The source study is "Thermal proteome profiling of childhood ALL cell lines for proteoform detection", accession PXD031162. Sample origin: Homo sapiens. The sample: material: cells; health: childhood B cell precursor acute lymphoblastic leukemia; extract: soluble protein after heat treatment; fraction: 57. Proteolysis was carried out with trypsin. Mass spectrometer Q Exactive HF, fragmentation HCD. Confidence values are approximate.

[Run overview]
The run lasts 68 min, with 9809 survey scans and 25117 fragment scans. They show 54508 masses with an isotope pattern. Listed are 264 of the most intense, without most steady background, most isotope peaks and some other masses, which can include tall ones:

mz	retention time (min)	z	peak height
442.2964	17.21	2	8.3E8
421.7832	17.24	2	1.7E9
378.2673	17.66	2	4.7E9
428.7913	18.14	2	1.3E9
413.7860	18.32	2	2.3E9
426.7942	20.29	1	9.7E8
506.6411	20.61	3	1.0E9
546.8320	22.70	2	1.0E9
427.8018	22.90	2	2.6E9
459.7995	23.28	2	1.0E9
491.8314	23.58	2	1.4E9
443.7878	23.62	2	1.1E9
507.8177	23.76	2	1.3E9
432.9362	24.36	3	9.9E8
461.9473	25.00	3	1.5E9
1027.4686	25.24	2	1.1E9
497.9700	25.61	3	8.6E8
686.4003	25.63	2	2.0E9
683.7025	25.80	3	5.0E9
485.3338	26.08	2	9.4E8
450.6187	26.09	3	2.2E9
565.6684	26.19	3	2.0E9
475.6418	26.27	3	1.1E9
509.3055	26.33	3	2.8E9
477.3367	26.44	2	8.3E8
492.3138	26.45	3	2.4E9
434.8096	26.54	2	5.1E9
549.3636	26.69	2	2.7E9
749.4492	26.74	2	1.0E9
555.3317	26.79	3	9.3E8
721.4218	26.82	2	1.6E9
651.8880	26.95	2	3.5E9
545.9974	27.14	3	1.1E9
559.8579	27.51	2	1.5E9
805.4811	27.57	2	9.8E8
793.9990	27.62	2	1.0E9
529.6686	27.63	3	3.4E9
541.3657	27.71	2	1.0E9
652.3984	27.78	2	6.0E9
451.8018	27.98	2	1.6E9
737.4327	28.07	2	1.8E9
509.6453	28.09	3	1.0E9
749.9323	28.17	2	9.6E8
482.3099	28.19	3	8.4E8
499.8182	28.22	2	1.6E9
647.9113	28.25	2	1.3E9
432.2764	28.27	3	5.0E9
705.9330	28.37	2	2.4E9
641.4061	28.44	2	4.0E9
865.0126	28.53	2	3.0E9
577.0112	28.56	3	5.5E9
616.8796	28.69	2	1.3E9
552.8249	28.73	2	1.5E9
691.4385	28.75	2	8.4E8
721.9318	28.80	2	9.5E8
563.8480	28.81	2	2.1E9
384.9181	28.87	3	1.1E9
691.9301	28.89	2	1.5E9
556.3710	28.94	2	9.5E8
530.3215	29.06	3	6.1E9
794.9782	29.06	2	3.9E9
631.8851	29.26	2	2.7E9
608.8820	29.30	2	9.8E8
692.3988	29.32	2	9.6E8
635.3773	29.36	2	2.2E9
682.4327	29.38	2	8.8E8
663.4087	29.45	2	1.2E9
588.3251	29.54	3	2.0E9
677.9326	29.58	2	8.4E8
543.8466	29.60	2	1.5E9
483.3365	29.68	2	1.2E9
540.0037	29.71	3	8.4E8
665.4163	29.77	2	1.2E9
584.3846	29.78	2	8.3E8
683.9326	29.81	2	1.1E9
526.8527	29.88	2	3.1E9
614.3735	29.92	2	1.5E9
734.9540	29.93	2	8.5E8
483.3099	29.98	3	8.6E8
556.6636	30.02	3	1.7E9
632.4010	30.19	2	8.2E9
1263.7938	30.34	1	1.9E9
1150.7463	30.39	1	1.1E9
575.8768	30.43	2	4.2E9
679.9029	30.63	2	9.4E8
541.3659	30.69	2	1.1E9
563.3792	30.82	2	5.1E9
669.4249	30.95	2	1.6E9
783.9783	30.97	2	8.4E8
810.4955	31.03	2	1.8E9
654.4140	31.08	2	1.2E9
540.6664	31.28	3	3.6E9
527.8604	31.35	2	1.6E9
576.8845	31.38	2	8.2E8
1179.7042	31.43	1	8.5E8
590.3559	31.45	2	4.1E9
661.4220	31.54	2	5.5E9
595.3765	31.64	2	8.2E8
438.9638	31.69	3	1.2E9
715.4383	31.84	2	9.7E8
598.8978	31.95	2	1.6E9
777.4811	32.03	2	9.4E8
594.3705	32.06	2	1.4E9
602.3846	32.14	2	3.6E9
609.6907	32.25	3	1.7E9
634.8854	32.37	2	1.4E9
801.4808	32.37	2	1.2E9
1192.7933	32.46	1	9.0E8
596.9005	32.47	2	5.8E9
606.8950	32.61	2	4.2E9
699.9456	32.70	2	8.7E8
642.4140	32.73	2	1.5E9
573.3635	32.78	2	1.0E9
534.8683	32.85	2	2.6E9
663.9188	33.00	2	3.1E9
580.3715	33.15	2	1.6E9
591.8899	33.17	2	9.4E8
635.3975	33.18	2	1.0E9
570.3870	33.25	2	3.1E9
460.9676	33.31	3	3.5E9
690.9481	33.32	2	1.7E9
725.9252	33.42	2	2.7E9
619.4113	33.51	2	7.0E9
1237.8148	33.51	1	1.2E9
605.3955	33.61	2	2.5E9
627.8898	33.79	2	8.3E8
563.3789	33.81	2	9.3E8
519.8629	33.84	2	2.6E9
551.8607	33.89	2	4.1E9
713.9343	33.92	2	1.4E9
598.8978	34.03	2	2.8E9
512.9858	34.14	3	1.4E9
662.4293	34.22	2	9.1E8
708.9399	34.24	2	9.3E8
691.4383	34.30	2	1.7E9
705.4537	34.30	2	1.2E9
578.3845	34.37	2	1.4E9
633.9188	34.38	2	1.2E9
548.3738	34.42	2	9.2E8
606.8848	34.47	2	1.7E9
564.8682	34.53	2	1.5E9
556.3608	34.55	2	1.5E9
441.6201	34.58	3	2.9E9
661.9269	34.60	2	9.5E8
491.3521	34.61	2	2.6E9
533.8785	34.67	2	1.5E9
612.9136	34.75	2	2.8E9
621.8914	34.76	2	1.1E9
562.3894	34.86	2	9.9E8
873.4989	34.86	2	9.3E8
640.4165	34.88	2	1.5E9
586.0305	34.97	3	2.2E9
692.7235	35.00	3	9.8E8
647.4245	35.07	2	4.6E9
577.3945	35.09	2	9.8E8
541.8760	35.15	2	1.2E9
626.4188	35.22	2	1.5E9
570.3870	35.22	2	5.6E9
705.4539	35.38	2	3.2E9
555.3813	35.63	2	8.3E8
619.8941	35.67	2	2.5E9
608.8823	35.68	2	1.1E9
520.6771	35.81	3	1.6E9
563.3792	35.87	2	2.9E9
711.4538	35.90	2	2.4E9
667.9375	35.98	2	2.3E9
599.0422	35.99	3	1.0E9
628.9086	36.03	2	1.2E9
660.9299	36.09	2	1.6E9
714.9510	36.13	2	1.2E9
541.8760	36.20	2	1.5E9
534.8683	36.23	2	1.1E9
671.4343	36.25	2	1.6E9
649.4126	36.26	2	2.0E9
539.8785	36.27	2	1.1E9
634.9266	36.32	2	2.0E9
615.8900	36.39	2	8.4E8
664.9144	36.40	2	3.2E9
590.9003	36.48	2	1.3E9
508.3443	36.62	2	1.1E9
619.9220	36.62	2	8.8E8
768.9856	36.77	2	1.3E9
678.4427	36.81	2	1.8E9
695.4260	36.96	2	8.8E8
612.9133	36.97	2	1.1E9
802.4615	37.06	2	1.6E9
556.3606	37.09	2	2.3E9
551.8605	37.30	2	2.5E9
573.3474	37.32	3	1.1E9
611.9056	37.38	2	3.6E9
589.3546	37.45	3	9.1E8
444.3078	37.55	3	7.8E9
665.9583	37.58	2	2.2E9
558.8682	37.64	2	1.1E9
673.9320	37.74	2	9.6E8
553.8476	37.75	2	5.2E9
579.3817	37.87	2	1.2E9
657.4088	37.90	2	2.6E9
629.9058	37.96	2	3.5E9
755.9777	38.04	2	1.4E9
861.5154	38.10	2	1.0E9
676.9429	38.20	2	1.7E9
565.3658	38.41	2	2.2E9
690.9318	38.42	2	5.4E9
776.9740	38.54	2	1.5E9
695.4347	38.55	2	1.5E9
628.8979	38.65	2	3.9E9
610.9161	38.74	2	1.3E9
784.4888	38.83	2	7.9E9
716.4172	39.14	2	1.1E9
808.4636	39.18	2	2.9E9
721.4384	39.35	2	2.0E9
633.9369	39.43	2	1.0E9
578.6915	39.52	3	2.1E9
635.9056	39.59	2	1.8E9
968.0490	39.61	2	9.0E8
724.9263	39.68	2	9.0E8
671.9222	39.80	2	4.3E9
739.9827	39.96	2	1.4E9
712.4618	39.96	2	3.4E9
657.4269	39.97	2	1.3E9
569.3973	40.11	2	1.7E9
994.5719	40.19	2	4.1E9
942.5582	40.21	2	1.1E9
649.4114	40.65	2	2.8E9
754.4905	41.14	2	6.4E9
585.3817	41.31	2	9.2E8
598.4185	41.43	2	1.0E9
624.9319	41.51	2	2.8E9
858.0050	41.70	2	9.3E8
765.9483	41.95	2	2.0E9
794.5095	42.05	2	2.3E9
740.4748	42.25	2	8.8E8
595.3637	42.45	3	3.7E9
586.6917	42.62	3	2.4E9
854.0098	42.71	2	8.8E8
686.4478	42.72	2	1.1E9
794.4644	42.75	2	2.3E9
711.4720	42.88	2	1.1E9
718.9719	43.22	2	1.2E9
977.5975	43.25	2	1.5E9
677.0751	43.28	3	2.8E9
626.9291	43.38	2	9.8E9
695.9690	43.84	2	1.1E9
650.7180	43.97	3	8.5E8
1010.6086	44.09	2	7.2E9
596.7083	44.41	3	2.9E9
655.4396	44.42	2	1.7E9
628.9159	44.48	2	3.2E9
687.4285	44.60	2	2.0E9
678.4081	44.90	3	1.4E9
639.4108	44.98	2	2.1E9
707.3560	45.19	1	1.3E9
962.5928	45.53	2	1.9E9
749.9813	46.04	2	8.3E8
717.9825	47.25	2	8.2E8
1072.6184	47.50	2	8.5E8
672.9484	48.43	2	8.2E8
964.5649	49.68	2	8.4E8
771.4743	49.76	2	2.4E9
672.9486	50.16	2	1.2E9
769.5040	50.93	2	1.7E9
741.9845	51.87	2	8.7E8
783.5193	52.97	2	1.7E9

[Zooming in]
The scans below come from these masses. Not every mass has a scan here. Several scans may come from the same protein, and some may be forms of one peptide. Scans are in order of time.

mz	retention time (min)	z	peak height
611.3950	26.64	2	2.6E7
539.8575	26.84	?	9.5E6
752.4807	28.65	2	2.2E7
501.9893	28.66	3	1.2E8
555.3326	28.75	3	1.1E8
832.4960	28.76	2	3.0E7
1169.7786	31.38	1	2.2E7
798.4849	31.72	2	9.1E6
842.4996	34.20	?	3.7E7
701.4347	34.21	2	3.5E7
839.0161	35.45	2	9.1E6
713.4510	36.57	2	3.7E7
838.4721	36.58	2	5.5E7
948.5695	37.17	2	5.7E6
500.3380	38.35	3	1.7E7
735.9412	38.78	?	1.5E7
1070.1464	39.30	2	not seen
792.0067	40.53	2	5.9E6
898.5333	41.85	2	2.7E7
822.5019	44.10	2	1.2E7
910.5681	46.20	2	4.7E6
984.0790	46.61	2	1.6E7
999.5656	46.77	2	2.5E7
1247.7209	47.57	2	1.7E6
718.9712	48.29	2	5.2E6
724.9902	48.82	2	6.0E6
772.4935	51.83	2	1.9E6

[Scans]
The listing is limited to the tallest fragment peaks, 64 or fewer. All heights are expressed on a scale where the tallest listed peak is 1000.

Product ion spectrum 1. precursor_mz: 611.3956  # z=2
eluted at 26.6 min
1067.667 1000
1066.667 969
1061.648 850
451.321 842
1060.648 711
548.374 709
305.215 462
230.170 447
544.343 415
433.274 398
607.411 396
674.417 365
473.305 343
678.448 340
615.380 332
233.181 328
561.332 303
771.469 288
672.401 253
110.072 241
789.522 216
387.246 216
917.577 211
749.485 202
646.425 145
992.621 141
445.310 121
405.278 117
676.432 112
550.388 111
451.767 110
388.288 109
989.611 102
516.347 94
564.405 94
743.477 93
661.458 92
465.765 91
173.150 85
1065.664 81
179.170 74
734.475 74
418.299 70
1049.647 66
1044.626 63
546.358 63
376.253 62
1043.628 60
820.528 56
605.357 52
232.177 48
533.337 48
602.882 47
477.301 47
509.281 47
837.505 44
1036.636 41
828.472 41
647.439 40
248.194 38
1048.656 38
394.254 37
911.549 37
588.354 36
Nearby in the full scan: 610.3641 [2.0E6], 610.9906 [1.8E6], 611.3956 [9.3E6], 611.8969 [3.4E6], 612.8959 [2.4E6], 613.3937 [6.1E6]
Fragment matches: y1 +K(tmtpro) 451.321, y2 +V 550.388, y3 +G 607.411, y4 +A 678.448, y5 +A 749.485, y6 +A 820.528, b2 +(tmtpro)-PA 473.305, b3 +A 544.343, b4 +A 615.380, b5 +G 672.401, b6 +V 771.469, a2 445.310, a3 516.347, a6 743.477, p-NH3++ 602.882, cleaved tag 305.215
Likeliest peptide: (tmtpro)-PAAAGVK(tmtpro)
Chance of being right: 90%

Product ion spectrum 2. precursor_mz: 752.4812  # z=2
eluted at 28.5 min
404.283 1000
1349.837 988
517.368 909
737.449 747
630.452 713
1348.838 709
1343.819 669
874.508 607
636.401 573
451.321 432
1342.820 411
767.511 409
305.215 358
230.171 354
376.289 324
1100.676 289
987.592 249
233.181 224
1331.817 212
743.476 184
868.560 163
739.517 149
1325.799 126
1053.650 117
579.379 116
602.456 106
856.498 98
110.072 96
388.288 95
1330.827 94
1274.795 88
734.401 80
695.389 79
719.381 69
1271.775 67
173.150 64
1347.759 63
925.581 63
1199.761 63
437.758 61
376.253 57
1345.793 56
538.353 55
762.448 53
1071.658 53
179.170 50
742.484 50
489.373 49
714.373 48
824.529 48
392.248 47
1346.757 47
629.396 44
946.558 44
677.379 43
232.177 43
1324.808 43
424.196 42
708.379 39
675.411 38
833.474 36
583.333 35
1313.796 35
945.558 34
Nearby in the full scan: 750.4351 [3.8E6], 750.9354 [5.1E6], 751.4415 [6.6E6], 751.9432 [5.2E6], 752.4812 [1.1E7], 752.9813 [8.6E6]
Fragment matches: y1 +K(tmtpro) 451.321, y2 +Q 579.379, y3 +G 636.401, y4 +T 737.449, y5 +H 874.508, y5++ 437.758, y6 +L 987.592, y7 +L 1100.676, b1 +(tmtpro)-V 404.283, b2 +L 517.368, b3 +L 630.452, b4 +H 767.511, b5 +T 868.560, b6 +G 925.581, y5-H2O 856.498, a1 376.289, a2 489.373, a3 602.456, a4 739.517, p-H2O++ 743.476, internal-HTGQ 424.196, immonium H 110.072, cleaved tag 305.215
Likeliest peptide: (tmtpro)-VLLHTGQK(tmtpro)
Chance of being right: 99%
From: Aldo-keto reductase family 1 member A1 (AKR1A1, P14550)

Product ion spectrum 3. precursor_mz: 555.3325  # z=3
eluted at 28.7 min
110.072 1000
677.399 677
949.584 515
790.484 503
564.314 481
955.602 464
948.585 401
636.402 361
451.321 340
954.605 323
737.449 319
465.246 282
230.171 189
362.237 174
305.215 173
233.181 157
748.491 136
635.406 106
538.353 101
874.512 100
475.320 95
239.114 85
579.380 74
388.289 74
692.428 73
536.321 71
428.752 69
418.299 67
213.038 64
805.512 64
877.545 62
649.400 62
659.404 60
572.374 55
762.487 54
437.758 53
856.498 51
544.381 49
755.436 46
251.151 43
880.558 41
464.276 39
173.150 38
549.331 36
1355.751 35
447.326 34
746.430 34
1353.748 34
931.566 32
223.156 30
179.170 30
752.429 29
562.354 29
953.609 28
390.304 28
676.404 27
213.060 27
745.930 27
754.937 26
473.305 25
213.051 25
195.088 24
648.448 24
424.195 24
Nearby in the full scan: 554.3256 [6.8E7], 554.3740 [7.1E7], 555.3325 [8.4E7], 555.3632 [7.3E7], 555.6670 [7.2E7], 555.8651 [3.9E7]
Compared with scan 2, the neutral mass is about 160.03 Da heavier. The peaks in common include that scan's y1, y2, y3, y4, y5 and y5++. Moved by the same mass: that scan's b1 to 564.314 (b2 here), b2 to 677.399 (b3 here), b3 to 790.484 (b4 here).
Fragment matches: y1 +K(tmtpro) 451.321, y2 +Q 579.380, y3 +G 636.402, y4 +T 737.449, y5 +H 874.512, y5++ 437.758, b1 +(tmtpro)-C(cam) 465.246, b2 +V 564.314, b3 +L 677.399, b4 +L 790.484, b5++ +H 464.276, y2-NH3 562.354, y5-H2O 856.498, y5-H2O++ 428.752, a2 536.321, a3 649.400, a4 762.487, p-H2O+++ 549.331, internal-LH-CO 223.156, internal-HT 239.114, internal-LH 251.151, internal-HTGQ 424.195, immonium H 110.072, cleaved tag 305.215
Likeliest peptide: (tmtpro)-C(cam)VLLHTGQK(tmtpro)
Chance of being right: 99%
From: Aldo-keto reductase family 1 member A1 (AKR1A1, P14550)

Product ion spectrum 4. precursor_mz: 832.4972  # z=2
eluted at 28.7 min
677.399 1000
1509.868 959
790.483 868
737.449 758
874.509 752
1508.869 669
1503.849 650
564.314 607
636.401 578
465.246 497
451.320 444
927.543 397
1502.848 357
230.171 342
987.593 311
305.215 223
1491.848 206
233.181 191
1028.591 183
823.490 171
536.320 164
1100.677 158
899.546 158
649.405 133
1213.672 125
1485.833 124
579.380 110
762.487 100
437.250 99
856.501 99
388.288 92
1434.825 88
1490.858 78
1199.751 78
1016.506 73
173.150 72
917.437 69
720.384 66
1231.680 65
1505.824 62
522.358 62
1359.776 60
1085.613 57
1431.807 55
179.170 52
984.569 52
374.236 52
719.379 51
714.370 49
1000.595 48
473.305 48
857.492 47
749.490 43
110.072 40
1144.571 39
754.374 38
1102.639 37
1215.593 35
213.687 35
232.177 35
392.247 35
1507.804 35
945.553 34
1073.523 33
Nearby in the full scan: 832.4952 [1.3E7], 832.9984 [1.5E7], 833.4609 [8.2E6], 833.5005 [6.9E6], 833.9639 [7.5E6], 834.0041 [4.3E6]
The same neutral mass as scan 3, at another charge and at about the same time. Recurring here: that scan's b2, b3, b4, y1, y2, y3, y4 and y5.
Fragment matches: y1 +K(tmtpro) 451.320, y2 +Q 579.380, y3 +G 636.401, y4 +T 737.449, y5 +H 874.509, y6 +L 987.593, y7 +L 1100.677, y8 +V 1199.751, b1 +(tmtpro)-C(cam) 465.246, b2 +V 564.314, b3 +L 677.399, b4 +L 790.483, b5 +H 927.543, b6 +T 1028.591, b7 +G 1085.613, b8 +Q 1213.672, y5-H2O 856.501, a1 437.250, a2 536.320, a3 649.405, a4 762.487, a5 899.546, a6 1000.595, p-H2O++ 823.490, immonium H 110.072, cleaved tag 305.215
Likeliest peptide: (tmtpro)-C(cam)VLLHTGQK(tmtpro)
Chance of being right: 99%
From: Aldo-keto reductase family 1 member A1 (AKR1A1, P14550)

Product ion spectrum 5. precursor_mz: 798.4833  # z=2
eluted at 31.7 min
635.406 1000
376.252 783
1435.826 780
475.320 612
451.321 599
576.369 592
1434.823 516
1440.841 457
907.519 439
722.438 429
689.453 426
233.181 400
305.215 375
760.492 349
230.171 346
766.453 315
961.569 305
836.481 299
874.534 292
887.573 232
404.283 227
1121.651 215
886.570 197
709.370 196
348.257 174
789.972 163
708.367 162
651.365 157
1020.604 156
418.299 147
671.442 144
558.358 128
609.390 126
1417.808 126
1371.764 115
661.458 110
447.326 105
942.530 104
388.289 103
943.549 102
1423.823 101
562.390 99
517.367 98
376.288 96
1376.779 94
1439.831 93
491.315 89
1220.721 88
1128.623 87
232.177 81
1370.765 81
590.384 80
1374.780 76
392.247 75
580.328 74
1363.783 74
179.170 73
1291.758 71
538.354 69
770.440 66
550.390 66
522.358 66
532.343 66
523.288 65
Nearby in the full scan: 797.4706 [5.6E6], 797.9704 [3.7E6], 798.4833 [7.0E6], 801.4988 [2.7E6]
Fragment matches: y1 +K(tmtpro) 451.321, y2 +S 538.354, y3 +P 635.406, y4 +S 722.438, y5 +N 836.481, y6 +A 907.519, y7 +I 1020.604, y8 +T 1121.651, y9 +V 1220.721, b1 +(tmtpro)-A 376.252, b2 +V 475.320, b3 +T 576.369, b4 +I 689.453, b5 +A 760.492, b6 +N 874.534, b7 +S 961.569, b3-H2O 558.358, b4-H2O 671.442, b7-H2O 943.549, b9-NH3 1128.623, a1 348.257, a2 447.326, a4 661.458, p-NH3++ 789.972, cleaved tag 305.215
Likeliest peptide: (tmtpro)-AVTIANSPSK(tmtpro)
Chance of being right: 99%
From: Serum response factor-binding protein 1 (SRFBP1, Q8NEF9)

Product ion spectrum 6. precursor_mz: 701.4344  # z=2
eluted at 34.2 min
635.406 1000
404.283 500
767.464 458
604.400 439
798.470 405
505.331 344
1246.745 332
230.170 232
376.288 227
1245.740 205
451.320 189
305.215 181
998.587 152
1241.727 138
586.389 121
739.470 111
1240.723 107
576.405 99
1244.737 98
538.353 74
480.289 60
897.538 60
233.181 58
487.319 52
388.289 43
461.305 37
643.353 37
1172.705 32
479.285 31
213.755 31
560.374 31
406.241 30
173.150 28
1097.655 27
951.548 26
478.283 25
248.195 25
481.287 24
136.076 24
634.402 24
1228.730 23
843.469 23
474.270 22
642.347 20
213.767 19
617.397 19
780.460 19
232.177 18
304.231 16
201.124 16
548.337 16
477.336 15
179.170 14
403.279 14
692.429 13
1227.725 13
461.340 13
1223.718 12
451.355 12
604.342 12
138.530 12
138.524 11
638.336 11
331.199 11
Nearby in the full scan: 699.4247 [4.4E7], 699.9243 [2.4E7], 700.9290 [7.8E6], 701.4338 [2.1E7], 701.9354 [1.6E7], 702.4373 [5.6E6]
Fragment matches: y1 +K(tmtpro) 451.320, y2 +S 538.353, y3 +P 635.406, y4 +Y 798.470, y5 +V 897.538, y6 +T 998.587, b1 +(tmtpro)-V 404.283, b2 +T 505.331, b3 +V 604.400, b4 +Y 767.464, b6 +PS 951.548, y3-H2O 617.397, y4-H2O 780.460, b2-H2O 487.319, b3-H2O 586.389, a1 376.288, a2 477.336, a3 576.405, a4 739.470, p-H2O++ 692.429, internal-TV 201.124, immonium Y 136.076, cleaved tag 305.215
Likeliest peptide: (tmtpro)-VTVYPSK(tmtpro)
Chance of being right: 99%
From: HLA class II histocompatibility antigen, DRB1 beta chain (HLA-DRB1, P01911) (or a close relative)

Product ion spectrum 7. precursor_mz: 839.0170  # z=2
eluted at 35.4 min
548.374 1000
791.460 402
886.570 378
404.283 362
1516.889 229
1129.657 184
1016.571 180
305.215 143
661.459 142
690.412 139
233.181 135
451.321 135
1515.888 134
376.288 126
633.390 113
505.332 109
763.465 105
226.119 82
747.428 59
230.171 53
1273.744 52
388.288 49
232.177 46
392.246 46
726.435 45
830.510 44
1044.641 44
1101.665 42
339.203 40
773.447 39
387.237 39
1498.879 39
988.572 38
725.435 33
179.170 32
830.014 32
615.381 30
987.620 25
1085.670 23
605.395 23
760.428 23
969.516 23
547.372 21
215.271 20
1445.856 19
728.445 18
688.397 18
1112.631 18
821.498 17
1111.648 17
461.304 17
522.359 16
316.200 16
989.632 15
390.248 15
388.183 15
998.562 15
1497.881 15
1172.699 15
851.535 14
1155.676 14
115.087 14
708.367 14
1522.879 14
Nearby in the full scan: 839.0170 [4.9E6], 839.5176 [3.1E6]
Fragment matches: y1 +K(tmtpro) 451.321, y2 +P 548.374, y3 +L 661.459, y5 +PQ 886.570, y6 +T 987.620, y7 +G 1044.641, y8 +Q 1172.699, y9 +T 1273.744, b1 +(tmtpro)-V 404.283, b2 +T 505.332, b3 +Q 633.390, b4 +G 690.412, b5 +T 791.460, b7 +PQ 1016.571, b8 +L 1129.657, y8-NH3 1155.676, b3-H2O 615.381, b5-H2O 773.447, b7-H2O 998.562, b8-H2O 1111.648, b8-NH3 1112.631, a1 376.288, a3 605.395, a5 763.465, a7 988.572, a8 1101.665, p-H2O++ 830.014, p-NH3++ 830.510, internal-PQ 226.119, internal-PQL 339.203, internal-TQGT 388.183, cleaved tag 305.215
Likeliest peptide: (tmtpro)-VTQGTPQLPK(tmtpro)
Chance of being right: 99%
From: Synaptopodin (SYNPO, Q8N3V7)

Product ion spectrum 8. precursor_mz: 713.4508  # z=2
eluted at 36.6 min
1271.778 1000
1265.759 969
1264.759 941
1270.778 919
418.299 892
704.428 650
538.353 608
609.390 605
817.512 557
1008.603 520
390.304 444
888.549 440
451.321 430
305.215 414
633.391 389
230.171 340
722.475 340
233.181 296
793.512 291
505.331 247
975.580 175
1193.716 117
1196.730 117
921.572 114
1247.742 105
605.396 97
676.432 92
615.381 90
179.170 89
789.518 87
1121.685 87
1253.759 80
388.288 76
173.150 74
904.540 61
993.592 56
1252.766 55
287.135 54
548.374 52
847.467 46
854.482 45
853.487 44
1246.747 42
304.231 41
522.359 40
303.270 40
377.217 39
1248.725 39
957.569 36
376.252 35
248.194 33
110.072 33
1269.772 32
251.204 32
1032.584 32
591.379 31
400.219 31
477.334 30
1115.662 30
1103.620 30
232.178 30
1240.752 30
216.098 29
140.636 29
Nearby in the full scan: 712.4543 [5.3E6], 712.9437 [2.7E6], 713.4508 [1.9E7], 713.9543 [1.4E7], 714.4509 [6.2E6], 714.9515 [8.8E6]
Fragment matches: y1 +K(tmtpro) 451.321, y2 +S 538.353, y3 +A 609.390, y4 +L 722.475, y5 +A 793.512, y6 +Q 921.572, y7 +S 1008.603, b1 +(tmtpro)-I 418.299, b2 +S 505.331, b3 +Q 633.391, b4 +A 704.428, b5 +L 817.512, b6 +A 888.549, b7 +S 975.580, y3-H2O 591.379, y6-NH3 904.540, b3-H2O 615.381, b7-H2O 957.569, a1 390.304, a2 477.334, a3 605.396, a4 676.432, a5 789.518, internal-SQ 216.098, internal-SQA 287.135, internal-SQAL 400.219, cleaved tag 305.215
Likeliest peptide: (tmtpro)-ISQALASK(tmtpro)
Chance of being right: 99%
From: RNA polymerase II-associated protein 3 (RPAP3, Q9H6T3)

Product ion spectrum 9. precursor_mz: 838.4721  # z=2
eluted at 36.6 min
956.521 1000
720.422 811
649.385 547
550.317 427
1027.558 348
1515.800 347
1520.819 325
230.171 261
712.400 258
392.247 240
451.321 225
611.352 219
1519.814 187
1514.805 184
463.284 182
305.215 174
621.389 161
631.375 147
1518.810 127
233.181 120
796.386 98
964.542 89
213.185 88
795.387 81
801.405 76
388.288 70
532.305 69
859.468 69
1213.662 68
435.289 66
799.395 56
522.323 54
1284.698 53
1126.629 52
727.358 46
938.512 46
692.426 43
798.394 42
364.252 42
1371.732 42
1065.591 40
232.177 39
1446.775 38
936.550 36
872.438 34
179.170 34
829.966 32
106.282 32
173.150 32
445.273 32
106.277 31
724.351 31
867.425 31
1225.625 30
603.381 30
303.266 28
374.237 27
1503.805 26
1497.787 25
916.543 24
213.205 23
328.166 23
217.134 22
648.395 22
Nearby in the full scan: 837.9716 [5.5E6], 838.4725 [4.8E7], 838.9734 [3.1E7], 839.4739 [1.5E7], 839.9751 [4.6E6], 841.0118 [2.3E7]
Fragment matches: y1 +K(tmtpro) 451.321, y2 +C(cam) 611.352, y3 +T 712.400, y4 +F 859.468, y5 +P 956.521, y6 +A 1027.558, y7 +V 1126.629, y8 +S 1213.662, y9 +A 1284.698, b1 +(tmtpro)-S 392.247, b2 +A 463.284, b3 +S 550.317, b4 +V 649.385, b5 +A 720.422, b7 +PF 964.542, b8 +T 1065.591, b9 +C(cam) 1225.625, y5-H2O 938.512, b2-H2O 445.273, b3-H2O 532.305, b4-H2O 631.375, a1 364.252, a2 435.289, a3 522.323, a4 621.389, a5 692.426, a7 936.550, p-NH3++ 829.966, cleaved tag 305.215
Likeliest peptide: (tmtpro)-SASVAPFTC(cam)K(tmtpro)
Chance of being right: 99%
From: Nuclear pore complex protein Nup153 (NUP153, P49790)

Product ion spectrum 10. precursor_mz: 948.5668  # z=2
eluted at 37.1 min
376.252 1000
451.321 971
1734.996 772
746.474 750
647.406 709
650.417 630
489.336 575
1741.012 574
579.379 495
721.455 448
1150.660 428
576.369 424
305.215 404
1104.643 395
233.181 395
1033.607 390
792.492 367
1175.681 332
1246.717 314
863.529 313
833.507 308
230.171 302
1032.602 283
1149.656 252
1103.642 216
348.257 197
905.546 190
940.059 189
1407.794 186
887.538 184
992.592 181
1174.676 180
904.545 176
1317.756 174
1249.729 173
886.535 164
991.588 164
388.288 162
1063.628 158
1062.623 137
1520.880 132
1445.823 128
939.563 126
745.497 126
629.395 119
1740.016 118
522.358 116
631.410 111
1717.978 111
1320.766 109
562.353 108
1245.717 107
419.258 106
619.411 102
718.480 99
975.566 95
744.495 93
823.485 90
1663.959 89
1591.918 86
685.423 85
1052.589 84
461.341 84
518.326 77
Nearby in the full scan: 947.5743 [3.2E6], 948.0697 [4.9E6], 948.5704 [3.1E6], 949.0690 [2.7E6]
Fragment matches: y1 +K(tmtpro) 451.321, y2 +Q 579.379, y3 +A 650.417, y4 +A 721.455, y5 +A 792.492, y6 +A 863.529, y7 +Q 991.588, y8 +A 1062.623, y9 +S 1149.656, b1 +(tmtpro)-A 376.252, b2 +L 489.336, b3 +S 576.369, b4 +A 647.406, b5 +V 746.474, b6 +S 833.507, b7 +A 904.545, b8 +Q 1032.602, b9 +A 1103.642, b10 +A 1174.676, b11 +A 1245.717, y2-NH3 562.353, b4-H2O 629.395, b7-H2O 886.535, a1 348.257, a2 461.341, a4 619.411, a5 718.480, cleaved tag 305.215, b7-H2O 13C 887.538, b7 13C 905.546, y7 13C 992.592, b8 13C 1033.607, y8 13C 1063.628, b9 13C 1104.643, y9 13C 1150.660, b10 13C 1175.681, b11 13C 1246.717
Likeliest peptide: (tmtpro)-ALSAVSAQAAAAQK(tmtpro) with an M+1 precursor
Chance of being right: 99%
From: Transcription initiation factor TFIID subunit 4 (TAF4, O00268)

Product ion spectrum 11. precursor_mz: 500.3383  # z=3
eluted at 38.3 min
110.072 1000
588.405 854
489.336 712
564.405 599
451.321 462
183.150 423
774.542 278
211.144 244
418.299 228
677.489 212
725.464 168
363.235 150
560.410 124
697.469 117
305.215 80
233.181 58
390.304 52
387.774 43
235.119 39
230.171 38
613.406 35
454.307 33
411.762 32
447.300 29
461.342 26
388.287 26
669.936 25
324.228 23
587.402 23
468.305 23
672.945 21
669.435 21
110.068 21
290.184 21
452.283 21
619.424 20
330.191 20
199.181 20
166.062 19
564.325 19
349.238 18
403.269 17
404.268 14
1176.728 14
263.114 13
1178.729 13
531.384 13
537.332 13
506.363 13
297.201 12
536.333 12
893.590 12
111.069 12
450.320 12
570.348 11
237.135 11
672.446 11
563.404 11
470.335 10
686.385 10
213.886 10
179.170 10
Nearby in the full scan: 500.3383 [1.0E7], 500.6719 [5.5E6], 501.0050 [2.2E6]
Fragment matches: y1 +K(tmtpro) 451.321, y2 +L 564.405, y3 +L 677.489, y4 +P 774.542, y4++ 387.774, b1 +(tmtpro)-L 418.299, b2 +A 489.336, b3 +V 588.405, b4 +H 725.464, b4++ 363.235, b5++ +P 411.762, b6++ +L 468.305, a1 390.304, a2 461.342, a3 560.410, a4 697.469, internal-PL-CO 183.150, internal-PL 211.144, internal-HP 235.119, internal-VH 237.135, internal-PLL 324.228, immonium H 110.072, cleaved tag 305.215
Likeliest peptide: (tmtpro)-LAVHPLLK(tmtpro)
Chance of being right: 99%
From: Serum response factor-binding protein 1 (SRFBP1, Q8NEF9)

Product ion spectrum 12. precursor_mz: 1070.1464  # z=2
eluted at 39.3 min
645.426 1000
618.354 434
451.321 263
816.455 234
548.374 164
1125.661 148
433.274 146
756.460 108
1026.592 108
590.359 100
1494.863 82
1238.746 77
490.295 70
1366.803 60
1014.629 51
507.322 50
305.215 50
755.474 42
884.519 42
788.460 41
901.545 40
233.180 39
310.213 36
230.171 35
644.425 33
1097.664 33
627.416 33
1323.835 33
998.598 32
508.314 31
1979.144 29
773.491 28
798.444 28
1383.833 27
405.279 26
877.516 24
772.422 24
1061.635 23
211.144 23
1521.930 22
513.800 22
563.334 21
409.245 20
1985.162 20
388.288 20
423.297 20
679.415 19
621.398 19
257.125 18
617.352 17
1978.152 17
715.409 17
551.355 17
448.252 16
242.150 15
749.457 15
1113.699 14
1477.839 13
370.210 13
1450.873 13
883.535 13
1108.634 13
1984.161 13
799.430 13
Fragment matches: y1 +K(tmtpro) 451.321, y2 +P 548.374, y3 +P 645.426, y4 +Q 773.491, y5 +Q 901.545, y6 +I 1014.629, y7 +V 1113.699, y9 +PL 1323.835, y11 +PT 1521.930, b1 +(tmtpro)-Q 433.274, b2 +G 490.295, b3 +Q 618.354, b4 +P 715.409, b5 +T 816.455, b7 +PL 1026.592, b8 +V 1125.661, b9 +I 1238.746, b10 +Q 1366.803, b11 +Q 1494.863, y3-H2O 627.416, y4-H2O 755.474, y4-NH3 756.460, y5-NH3 884.519, b5-H2O 798.444, b5-NH3 799.430, b8-NH3 1108.634, b11-NH3 1477.839, a1 405.279, a3 590.359, a5 788.460, a7 998.598, a8 1097.664, p-NH3++ 1061.635, internal-PL 211.144, internal-IQ 242.150, internal-QQ 257.125, internal-PLV 310.213, internal-IQQ 370.210, internal-PTPL 409.245, internal-PLVI 423.297, internal-PTPLV 508.314, internal-PLVIQ 551.355, internal-PTPLVI 621.398, internal-PLVIQQ 679.415, cleaved tag 305.215
Likeliest peptide: (tmtpro)-QGQPTPLVIQQPPK(tmtpro)
Chance of being right: 99%
From: Transcription initiation factor TFIID subunit 4 (TAF4, O00268)

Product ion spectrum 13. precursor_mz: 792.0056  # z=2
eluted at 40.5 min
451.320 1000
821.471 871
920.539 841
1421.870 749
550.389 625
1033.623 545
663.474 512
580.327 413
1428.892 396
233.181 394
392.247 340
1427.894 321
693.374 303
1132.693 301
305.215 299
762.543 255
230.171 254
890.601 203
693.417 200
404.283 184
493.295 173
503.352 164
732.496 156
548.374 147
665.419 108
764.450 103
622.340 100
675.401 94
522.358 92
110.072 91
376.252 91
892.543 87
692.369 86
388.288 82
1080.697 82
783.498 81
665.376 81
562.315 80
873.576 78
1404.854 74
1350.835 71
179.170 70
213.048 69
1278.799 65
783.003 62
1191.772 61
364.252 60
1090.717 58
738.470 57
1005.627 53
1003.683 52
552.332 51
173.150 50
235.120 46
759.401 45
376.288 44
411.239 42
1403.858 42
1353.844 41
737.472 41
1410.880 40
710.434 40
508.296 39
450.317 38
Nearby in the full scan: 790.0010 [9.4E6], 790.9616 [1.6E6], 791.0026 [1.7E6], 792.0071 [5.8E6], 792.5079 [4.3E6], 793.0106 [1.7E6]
Fragment matches: y1 +K(tmtpro) 451.320, y2 +V 550.389, y3 +I 663.474, y4 +V 762.543, y5 +Q 890.601, y6 +I 1003.683, y7 +S 1090.717, y8 +T 1191.772, b1 +(tmtpro)-S 392.247, b2 +T 493.295, b3 +S 580.327, b4 +I 693.417, b5 +Q 821.471, b6 +V 920.539, b7 +I 1033.623, b8 +V 1132.693, y5-NH3 873.576, b3-H2O 562.315, b4-H2O 675.401, a1 364.252, a3 552.332, a4 665.419, a6 892.543, a7 1005.627, p-H2O++ 783.003, p-NH3++ 783.498, cleaved tag 305.215
Likeliest peptide: (tmtpro)-STSIQVIVK(tmtpro)
Chance of being right: 99%
From: DNA mismatch repair protein Mlh1 (MLH1, P40692)

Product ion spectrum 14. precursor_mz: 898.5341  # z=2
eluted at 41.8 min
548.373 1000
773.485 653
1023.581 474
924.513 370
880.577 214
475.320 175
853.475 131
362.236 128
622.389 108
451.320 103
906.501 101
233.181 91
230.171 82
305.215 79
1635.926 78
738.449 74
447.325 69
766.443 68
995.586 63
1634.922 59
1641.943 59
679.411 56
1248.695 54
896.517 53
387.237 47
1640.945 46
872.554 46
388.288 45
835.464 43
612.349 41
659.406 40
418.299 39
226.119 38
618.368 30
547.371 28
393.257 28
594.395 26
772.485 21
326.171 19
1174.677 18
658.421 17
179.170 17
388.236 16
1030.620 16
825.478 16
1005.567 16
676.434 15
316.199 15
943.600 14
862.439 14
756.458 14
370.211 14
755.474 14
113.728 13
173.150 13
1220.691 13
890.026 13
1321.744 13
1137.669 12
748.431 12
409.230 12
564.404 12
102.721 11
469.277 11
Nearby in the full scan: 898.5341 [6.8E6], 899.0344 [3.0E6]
Fragment matches: y1 +K(tmtpro) 451.320, y2 +P 548.373, y3 +Q 676.434, y4 +P 773.485, y5 +V 872.554, y7 +SA 1030.620, y9 +GS 1174.677, y10 +F 1321.744, b1 +(tmtpro)-G 362.236, b2 +I 475.320, b3 +F 622.389, b4 +G 679.411, b5 +S 766.443, b6 +S 853.475, b7 +A 924.513, b8 +V 1023.581, b10 +PQ 1248.695, y3-H2O 658.421, y3-NH3 659.406, y4-H2O 755.474, y4-NH3 756.458, b5-H2O 748.431, b6-H2O 835.464, b7-H2O 906.501, b8-H2O 1005.567, a2 447.325, a3 594.395, a5 738.449, a6 825.478, a7 896.517, a8 995.586, a10 1220.691, p-NH3++ 890.026, internal-PQ 226.119, cleaved tag 305.215
Likeliest peptide: (tmtpro)-GIFGSSAVPQPK(tmtpro)
Chance of being right: 99%
From: Lysine-specific histone demethylase 1A (KDM1A, O60341)

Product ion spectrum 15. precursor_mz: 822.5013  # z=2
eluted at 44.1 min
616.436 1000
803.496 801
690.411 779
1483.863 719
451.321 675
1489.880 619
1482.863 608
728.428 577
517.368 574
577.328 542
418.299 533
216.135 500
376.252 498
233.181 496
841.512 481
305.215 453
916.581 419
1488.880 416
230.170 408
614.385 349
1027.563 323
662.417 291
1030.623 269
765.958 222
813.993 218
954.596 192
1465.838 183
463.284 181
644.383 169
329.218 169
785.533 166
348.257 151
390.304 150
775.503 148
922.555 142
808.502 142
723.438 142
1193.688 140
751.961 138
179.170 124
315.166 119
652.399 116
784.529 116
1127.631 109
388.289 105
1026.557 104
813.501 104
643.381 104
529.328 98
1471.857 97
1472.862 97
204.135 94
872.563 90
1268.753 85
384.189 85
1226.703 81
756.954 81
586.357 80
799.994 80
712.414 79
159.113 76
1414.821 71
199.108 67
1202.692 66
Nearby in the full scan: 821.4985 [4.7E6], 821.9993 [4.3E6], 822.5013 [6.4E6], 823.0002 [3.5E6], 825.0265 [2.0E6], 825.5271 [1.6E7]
Fragment matches: y1 +K(tmtpro) 451.321, y2 +Y 614.385, y3 +N 728.428, y4 +L 841.512, y5 +L 954.596, y8 +SNL 1268.753, b1 +(tmtpro)-A 376.252, b2 +S 463.284, b3 +N 577.328, b4 +L 690.411, b5 +L 803.496, b6 +L 916.581, b7 +N 1030.623, b8 +Y 1193.688, a1 348.257, a4 662.417, a5 775.503, p-H2O++ 813.501, p-NH3++ 813.993, internal-SNL 315.166, cleaved tag 305.215
Likeliest peptide: (tmtpro)-ASNLLLNYK(tmtpro)
Chance of being right: 99%
From: Serine/threonine-protein kinase VRK1 (VRK1, Q99986)

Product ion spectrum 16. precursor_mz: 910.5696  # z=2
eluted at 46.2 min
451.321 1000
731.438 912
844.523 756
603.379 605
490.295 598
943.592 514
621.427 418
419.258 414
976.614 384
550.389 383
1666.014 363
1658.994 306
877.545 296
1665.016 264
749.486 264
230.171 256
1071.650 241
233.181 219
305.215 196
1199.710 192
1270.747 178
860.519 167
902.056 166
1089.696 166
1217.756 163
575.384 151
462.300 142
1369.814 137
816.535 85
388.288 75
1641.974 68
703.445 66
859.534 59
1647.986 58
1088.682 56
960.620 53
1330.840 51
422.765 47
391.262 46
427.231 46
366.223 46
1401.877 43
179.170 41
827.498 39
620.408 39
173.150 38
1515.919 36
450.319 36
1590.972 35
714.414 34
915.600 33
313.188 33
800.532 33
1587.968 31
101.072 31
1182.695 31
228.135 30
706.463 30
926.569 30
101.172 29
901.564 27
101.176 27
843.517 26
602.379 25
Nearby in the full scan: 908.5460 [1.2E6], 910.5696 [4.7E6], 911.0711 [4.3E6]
Fragment matches: y1 +K(tmtpro) 451.321, y2 +V 550.389, y3 +A 621.427, y4 +Q 749.486, y5 +Q 877.545, y6 +V 976.614, y7 +I 1089.696, y8 +Q 1217.756, y9 +I 1330.840, y10 +A 1401.877, b1 +(tmtpro)-N 419.258, b2 +A 490.295, b3 +I 603.379, b4 +Q 731.438, b5 +I 844.523, b6 +V 943.592, b7 +Q 1071.650, b8 +Q 1199.710, b9 +A 1270.747, b10 +V 1369.814, y5-NH3 860.519, b4-NH3 714.414, b5-NH3 827.498, b6-NH3 926.569, a1 391.262, a2 462.300, a3 575.384, a4 703.445, a6 915.600, p-H2O++ 901.564, p-NH3++ 902.056, internal-VQ 228.135, internal-AIQ 313.188, internal-VQQA 427.231, immonium Q 101.072, cleaved tag 305.215
Likeliest peptide: (tmtpro)-NAIQIVQQAVK(tmtpro)
Chance of being right: 99%
From: Kinesin-like protein KIF14 (KIF14, Q15058)

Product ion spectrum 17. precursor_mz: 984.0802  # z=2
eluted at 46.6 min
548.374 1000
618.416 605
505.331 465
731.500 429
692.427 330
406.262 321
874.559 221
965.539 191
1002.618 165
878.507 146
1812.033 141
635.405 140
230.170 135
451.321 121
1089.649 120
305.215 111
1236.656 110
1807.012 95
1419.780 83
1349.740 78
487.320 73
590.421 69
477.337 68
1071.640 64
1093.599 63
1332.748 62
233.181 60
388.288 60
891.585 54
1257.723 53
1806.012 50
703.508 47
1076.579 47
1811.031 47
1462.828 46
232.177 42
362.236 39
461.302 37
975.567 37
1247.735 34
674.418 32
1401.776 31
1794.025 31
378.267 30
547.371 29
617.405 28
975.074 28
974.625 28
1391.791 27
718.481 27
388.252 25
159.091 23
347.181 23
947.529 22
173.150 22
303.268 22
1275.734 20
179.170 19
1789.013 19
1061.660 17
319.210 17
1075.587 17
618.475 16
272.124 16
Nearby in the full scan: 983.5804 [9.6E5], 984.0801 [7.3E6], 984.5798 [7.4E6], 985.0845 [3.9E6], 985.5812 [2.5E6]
Fragment matches: y1 +K(tmtpro) 451.321, y2 +P 548.374, y3 +S 635.405, y4 +G 692.427, y5 +W 878.507, y6 +S 965.539, y7 +Q 1093.599, y8 +E(me) 1236.656, y9 +I 1349.740, y10 +I 1462.828, b1 +(tmtpro)-T 406.262, b2 +V 505.331, b3 +I 618.416, b4 +I 731.500, b5 +E(me) 874.559, b6 +Q 1002.618, b7 +S 1089.649, b8 +W 1275.734, b9 +G 1332.748, b10 +S 1419.780, y4-H2O 674.418, y6-H2O 947.529, y7-H2O 1075.587, y7-NH3 1076.579, b2-H2O 487.320, b7-H2O 1071.640, b8-H2O 1257.723, b10-H2O 1401.776, a1 378.267, a2 477.337, a3 590.421, a4 703.508, a6 974.625, a7 1061.660, a8 1247.735, a10 1391.791, p-H2O++ 975.074, p-NH3++ 975.567, internal-E(me)Q 272.124, immonium W 159.091, cleaved tag 305.215
Likeliest peptide: (tmtpro)-TVIIE(me)QSWGSPK(tmtpro)
Chance of being right: 90%
From: 60 kDa heat shock protein, mitochondrial (HSPD1, P10809)

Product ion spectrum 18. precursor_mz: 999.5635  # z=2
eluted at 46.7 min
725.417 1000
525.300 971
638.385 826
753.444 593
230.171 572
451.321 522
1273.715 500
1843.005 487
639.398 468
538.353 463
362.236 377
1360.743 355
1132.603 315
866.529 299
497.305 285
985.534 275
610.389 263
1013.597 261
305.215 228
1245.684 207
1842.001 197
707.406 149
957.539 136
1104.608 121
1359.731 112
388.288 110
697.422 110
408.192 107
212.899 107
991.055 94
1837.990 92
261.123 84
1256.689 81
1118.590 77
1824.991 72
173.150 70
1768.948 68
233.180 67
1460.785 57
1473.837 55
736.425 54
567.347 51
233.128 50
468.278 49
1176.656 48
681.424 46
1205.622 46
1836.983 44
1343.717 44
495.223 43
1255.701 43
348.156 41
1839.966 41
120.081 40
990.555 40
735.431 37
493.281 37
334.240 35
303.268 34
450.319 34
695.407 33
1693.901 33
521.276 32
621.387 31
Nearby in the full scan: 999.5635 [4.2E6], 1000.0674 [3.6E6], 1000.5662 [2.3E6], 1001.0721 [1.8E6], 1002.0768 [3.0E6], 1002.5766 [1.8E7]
Fragment matches: y1 +K(tmtpro) 451.321, y2 +S 538.353, y3 +T 639.398, y4 +N 753.444, y5 +I 866.529, y6 +F 1013.597, y7 +Y 1176.656, y8 +P 1273.715, y9 +S 1360.743, y10 +I 1473.837, b1 +(tmtpro)-G 362.236, b2 +Y 525.300, b3 +I 638.385, b4 +S 725.417, b6 +PY 985.534, b7 +F 1132.603, b8 +I 1245.684, b9 +N 1359.731, b10 +T 1460.785, y3-H2O 621.387, y4-H2O 735.431, y8-H2O 1255.701, y8-NH3 1256.689, y9-NH3 1343.717, b4-H2O 707.406, a1 334.240, a2 497.305, a3 610.389, a4 697.422, a6 957.539, a7 1104.608, p-H2O++ 990.555, p-NH3++ 991.055, internal-PY-CO 233.128, internal-PY 261.123, internal-SPY 348.156, internal-PYF 408.192, internal-SPYF 495.223, internal-PYFI 521.276, immonium F 120.081, cleaved tag 305.215
Likeliest peptide: (tmtpro)-GYISPYFINTSK(tmtpro)
Chance of being right: 99%
From: 60 kDa heat shock protein, mitochondrial (HSPD1, P10809)

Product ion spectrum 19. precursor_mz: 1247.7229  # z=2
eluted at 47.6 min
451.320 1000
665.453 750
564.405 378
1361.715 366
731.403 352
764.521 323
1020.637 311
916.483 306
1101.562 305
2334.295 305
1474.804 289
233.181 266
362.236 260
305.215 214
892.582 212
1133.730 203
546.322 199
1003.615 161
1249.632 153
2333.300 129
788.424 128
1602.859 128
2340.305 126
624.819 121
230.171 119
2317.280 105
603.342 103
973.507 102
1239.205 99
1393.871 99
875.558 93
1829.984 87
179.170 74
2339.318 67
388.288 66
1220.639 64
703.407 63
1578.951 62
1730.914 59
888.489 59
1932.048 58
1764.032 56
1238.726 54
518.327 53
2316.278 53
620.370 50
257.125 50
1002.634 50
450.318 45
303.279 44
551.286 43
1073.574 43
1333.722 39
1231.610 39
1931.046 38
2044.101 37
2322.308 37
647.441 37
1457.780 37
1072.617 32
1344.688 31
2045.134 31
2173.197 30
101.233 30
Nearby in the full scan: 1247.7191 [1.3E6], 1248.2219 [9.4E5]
Fragment matches: y1 +K(tmtpro) 451.320, y2 +L 564.405, y3 +T 665.453, y4 +V 764.521, y5 +Q 892.582, y6 +Q 1020.637, y7 +I 1133.730, y9 +FL 1393.871, y11 +GQ 1578.951, y13 +GQ 1764.032, b1 +(tmtpro)-G 362.236, b3 +PS 546.322, b4 +G 603.342, b5 +Q 731.403, b6 +G 788.424, b7 +Q 916.483, b8 +G 973.507, b9 +Q 1101.562, b11 +FL 1361.715, b12 +I 1474.804, b13 +Q 1602.859, b14 +Q 1730.914, b15 +V 1829.984, b16 +T 1931.046, b17 +L 2044.101, y3-H2O 647.441, y5-NH3 875.558, y6-H2O 1002.634, y6-NH3 1003.615, b10-NH3 1231.610, b11-NH3 1344.688, b12-NH3 1457.780, a3 518.327, a5 703.407, a7 888.489, a9 1073.574, a11 1333.722, p-NH3++ 1239.205, internal-QQ 257.125, cleaved tag 305.215, b16 13C 1932.048
Likeliest peptide: (tmtpro)-GPSGQGQGQFLIQQVTLK(tmtpro)
Chance of being right: 99%
From: Mannosyl-oligosaccharide glucosidase (MOGS, Q13724)

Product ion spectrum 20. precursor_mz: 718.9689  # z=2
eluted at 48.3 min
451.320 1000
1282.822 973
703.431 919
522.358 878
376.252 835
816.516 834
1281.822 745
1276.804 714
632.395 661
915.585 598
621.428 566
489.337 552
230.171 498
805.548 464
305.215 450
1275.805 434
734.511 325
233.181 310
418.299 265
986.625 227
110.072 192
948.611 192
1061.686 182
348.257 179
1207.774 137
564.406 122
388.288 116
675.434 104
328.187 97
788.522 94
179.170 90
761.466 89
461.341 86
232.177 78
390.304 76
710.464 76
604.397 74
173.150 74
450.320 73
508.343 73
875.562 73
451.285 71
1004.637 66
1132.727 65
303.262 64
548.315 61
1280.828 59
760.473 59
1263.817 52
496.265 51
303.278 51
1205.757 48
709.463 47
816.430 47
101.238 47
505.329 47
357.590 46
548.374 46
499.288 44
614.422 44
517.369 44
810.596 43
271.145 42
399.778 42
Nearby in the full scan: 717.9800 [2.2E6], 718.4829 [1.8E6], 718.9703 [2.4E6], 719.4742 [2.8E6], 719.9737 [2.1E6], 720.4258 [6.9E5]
Fragment matches: y1 +K(tmtpro) 451.320, y2 +A 522.358, y3 +V 621.428, y4 +L 734.511, y5 +A 805.548, y6 +E(me) 948.611, y7 +L 1061.686, b1 +(tmtpro)-A 376.252, b2 +L 489.337, b3 +E(me) 632.395, b4 +A 703.431, b5 +L 816.516, b6 +V 915.585, b7 +A 986.625, y2-NH3 505.329, y5-NH3 788.522, a1 348.257, a2 461.341, a3 604.397, a4 675.434, p-NH3++ 710.464, internal-LE(me)A 328.187, cleaved tag 305.215
Likeliest peptide: (tmtpro)-ALE(me)ALVAK(tmtpro)
Chance of being right: 90%
From: Aldo-keto reductase family 1 member A1 (AKR1A1, P14550)

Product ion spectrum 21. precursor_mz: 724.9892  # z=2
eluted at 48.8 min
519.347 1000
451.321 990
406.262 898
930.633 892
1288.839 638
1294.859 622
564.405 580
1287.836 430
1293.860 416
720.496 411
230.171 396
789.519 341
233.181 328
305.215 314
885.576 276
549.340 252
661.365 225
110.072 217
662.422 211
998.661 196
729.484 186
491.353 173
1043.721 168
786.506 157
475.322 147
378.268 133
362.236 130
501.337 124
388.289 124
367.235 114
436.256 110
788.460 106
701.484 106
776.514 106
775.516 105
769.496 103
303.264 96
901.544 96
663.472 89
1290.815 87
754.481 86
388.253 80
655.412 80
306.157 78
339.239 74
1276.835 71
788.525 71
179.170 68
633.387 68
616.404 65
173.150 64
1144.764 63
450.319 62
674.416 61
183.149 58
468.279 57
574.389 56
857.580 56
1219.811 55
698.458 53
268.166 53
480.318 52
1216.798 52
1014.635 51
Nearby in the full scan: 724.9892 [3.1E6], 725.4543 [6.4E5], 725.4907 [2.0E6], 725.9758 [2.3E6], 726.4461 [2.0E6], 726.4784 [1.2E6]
Fragment matches: y1 +K(tmtpro) 451.321, y2 +L 564.405, y3 +V 663.472, y4 +G 720.496, y6 +PL 930.633, y7 +L 1043.721, b1 +(tmtpro)-T 406.262, b2 +L 519.347, b3 +P 616.404, b4 +L 729.484, b5 +G 786.506, b6 +V 885.576, b7 +L 998.661, b2-H2O 501.337, a1 378.268, a2 491.353, a6 857.580, internal-PLG 268.166, internal-PLGV 367.235, internal-PLGVL 480.318, cleaved tag 305.215
Likeliest peptide: (tmtpro)-TLPLGVLK(tmtpro)
Chance of being right: 99%
From: Lysine-specific histone demethylase 1A (KDM1A, O60341)

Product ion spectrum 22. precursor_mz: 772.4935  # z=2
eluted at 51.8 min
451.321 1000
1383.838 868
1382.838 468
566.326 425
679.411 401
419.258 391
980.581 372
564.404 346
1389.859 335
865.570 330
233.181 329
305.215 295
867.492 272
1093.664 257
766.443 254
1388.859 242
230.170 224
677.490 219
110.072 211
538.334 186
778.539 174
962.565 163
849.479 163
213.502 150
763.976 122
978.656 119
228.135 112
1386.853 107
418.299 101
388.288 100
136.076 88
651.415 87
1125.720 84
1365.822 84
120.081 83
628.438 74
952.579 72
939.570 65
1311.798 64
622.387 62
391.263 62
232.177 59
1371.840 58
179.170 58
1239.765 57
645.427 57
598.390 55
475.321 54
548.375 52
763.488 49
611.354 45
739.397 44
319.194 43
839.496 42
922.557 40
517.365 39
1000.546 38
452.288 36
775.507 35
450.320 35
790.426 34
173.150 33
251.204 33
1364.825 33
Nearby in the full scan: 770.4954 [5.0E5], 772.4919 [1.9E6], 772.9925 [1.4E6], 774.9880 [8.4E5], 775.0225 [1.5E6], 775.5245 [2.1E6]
Fragment matches: y1 +K(tmtpro) 451.321, y2 +I 564.404, y3 +L 677.490, y4 +T 778.539, y5 +S 865.570, y6 +L 978.656, y7 +F 1125.720, b1 +(tmtpro)-N 419.258, b2 +F 566.326, b3 +L 679.411, b4 +S 766.443, b5 +T 867.492, b6 +L 980.581, b7 +I 1093.664, b5-H2O 849.479, b6-H2O 962.565, a1 391.263, a2 538.334, a3 651.415, a5 839.496, a6 952.579, p-H2O++ 763.488, p-NH3++ 763.976, immonium F 120.081, cleaved tag 305.215
Likeliest peptide: (tmtpro)-NFLSTLIK(tmtpro)
Chance of being right: 99%
From: Transcription initiation factor TFIID subunit 4 (TAF4, O00268)

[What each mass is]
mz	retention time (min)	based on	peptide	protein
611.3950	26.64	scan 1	(tmtpro)-PAAAGVK(tmtpro)	-
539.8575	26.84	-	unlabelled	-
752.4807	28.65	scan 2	(tmtpro)-VLLHTGQK(tmtpro)	AKR1A1
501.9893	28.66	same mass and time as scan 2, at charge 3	(tmtpro)-VLLHTGQK(tmtpro)	AKR1A1
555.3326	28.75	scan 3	(tmtpro)-C(cam)VLLHTGQK(tmtpro)	AKR1A1
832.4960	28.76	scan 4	(tmtpro)-C(cam)VLLHTGQK(tmtpro)	AKR1A1
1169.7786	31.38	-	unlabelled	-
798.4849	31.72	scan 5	(tmtpro)-AVTIANSPSK(tmtpro)	SRFBP1
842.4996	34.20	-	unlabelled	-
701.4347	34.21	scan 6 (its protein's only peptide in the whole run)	(tmtpro)-VTVYPSK(tmtpro)	HLA-DRB1 (or a close relative) (rests on one peptide)
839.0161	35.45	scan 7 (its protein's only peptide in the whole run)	(tmtpro)-VTQGTPQLPK(tmtpro)	SYNPO (rests on one peptide)
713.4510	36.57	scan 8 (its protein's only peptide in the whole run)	(tmtpro)-ISQALASK(tmtpro)	RPAP3 (rests on one peptide)
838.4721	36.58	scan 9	(tmtpro)-SASVAPFTC(cam)K(tmtpro)	NUP153
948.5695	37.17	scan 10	(tmtpro)-ALSAVSAQAAAAQK(tmtpro) with an M+1 precursor	TAF4
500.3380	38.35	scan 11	(tmtpro)-LAVHPLLK(tmtpro)	SRFBP1
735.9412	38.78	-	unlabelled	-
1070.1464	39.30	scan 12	(tmtpro)-QGQPTPLVIQQPPK(tmtpro)	TAF4
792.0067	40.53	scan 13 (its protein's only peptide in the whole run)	(tmtpro)-STSIQVIVK(tmtpro)	MLH1 (rests on one peptide)
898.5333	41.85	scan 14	(tmtpro)-GIFGSSAVPQPK(tmtpro)	KDM1A
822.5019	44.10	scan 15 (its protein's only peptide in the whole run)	(tmtpro)-ASNLLLNYK(tmtpro)	VRK1 (rests on one peptide)
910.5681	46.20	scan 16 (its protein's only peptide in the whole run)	(tmtpro)-NAIQIVQQAVK(tmtpro)	KIF14 (rests on one peptide)
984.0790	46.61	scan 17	(tmtpro)-TVIIE(me)QSWGSPK(tmtpro)	HSPD1
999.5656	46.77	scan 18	(tmtpro)-GYISPYFINTSK(tmtpro)	HSPD1
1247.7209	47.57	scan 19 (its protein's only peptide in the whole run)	(tmtpro)-GPSGQGQGQFLIQQVTLK(tmtpro)	MOGS (rests on one peptide)
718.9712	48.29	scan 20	(tmtpro)-ALE(me)ALVAK(tmtpro)	AKR1A1
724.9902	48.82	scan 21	(tmtpro)-TLPLGVLK(tmtpro)	KDM1A
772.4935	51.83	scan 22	(tmtpro)-NFLSTLIK(tmtpro)	TAF4

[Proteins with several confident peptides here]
- Scans 2, 3, 4 and 20: 3 peptides of Aldo-keto reductase family 1 member A1 (AKR1A1, P14550). These scans cover residues 5-13 and 146-153 of its 325 residues.
- Scans 5 and 11: 2 peptides of Serum response factor-binding protein 1 (SRFBP1, Q8NEF9). These scans cover residues 103-110 and 197-206 of its 429 residues.
- Scans 10, 12 and 22: 3 peptides of Transcription initiation factor TFIID subunit 4 (TAF4, O00268). These scans cover residues 598-605, 735-748 and 804-817 of its 1085 residues.
- Scans 14 and 21: 2 peptides of Lysine-specific histone demethylase 1A (KDM1A, O60341). These scans cover residues 624-631 and 733-744 of its 852 residues.
- Scans 17 and 18: 2 peptides of 60 kDa heat shock protein, mitochondrial (HSPD1, P10809). These scans cover residues 61-72 and 222-233 of its 573 residues.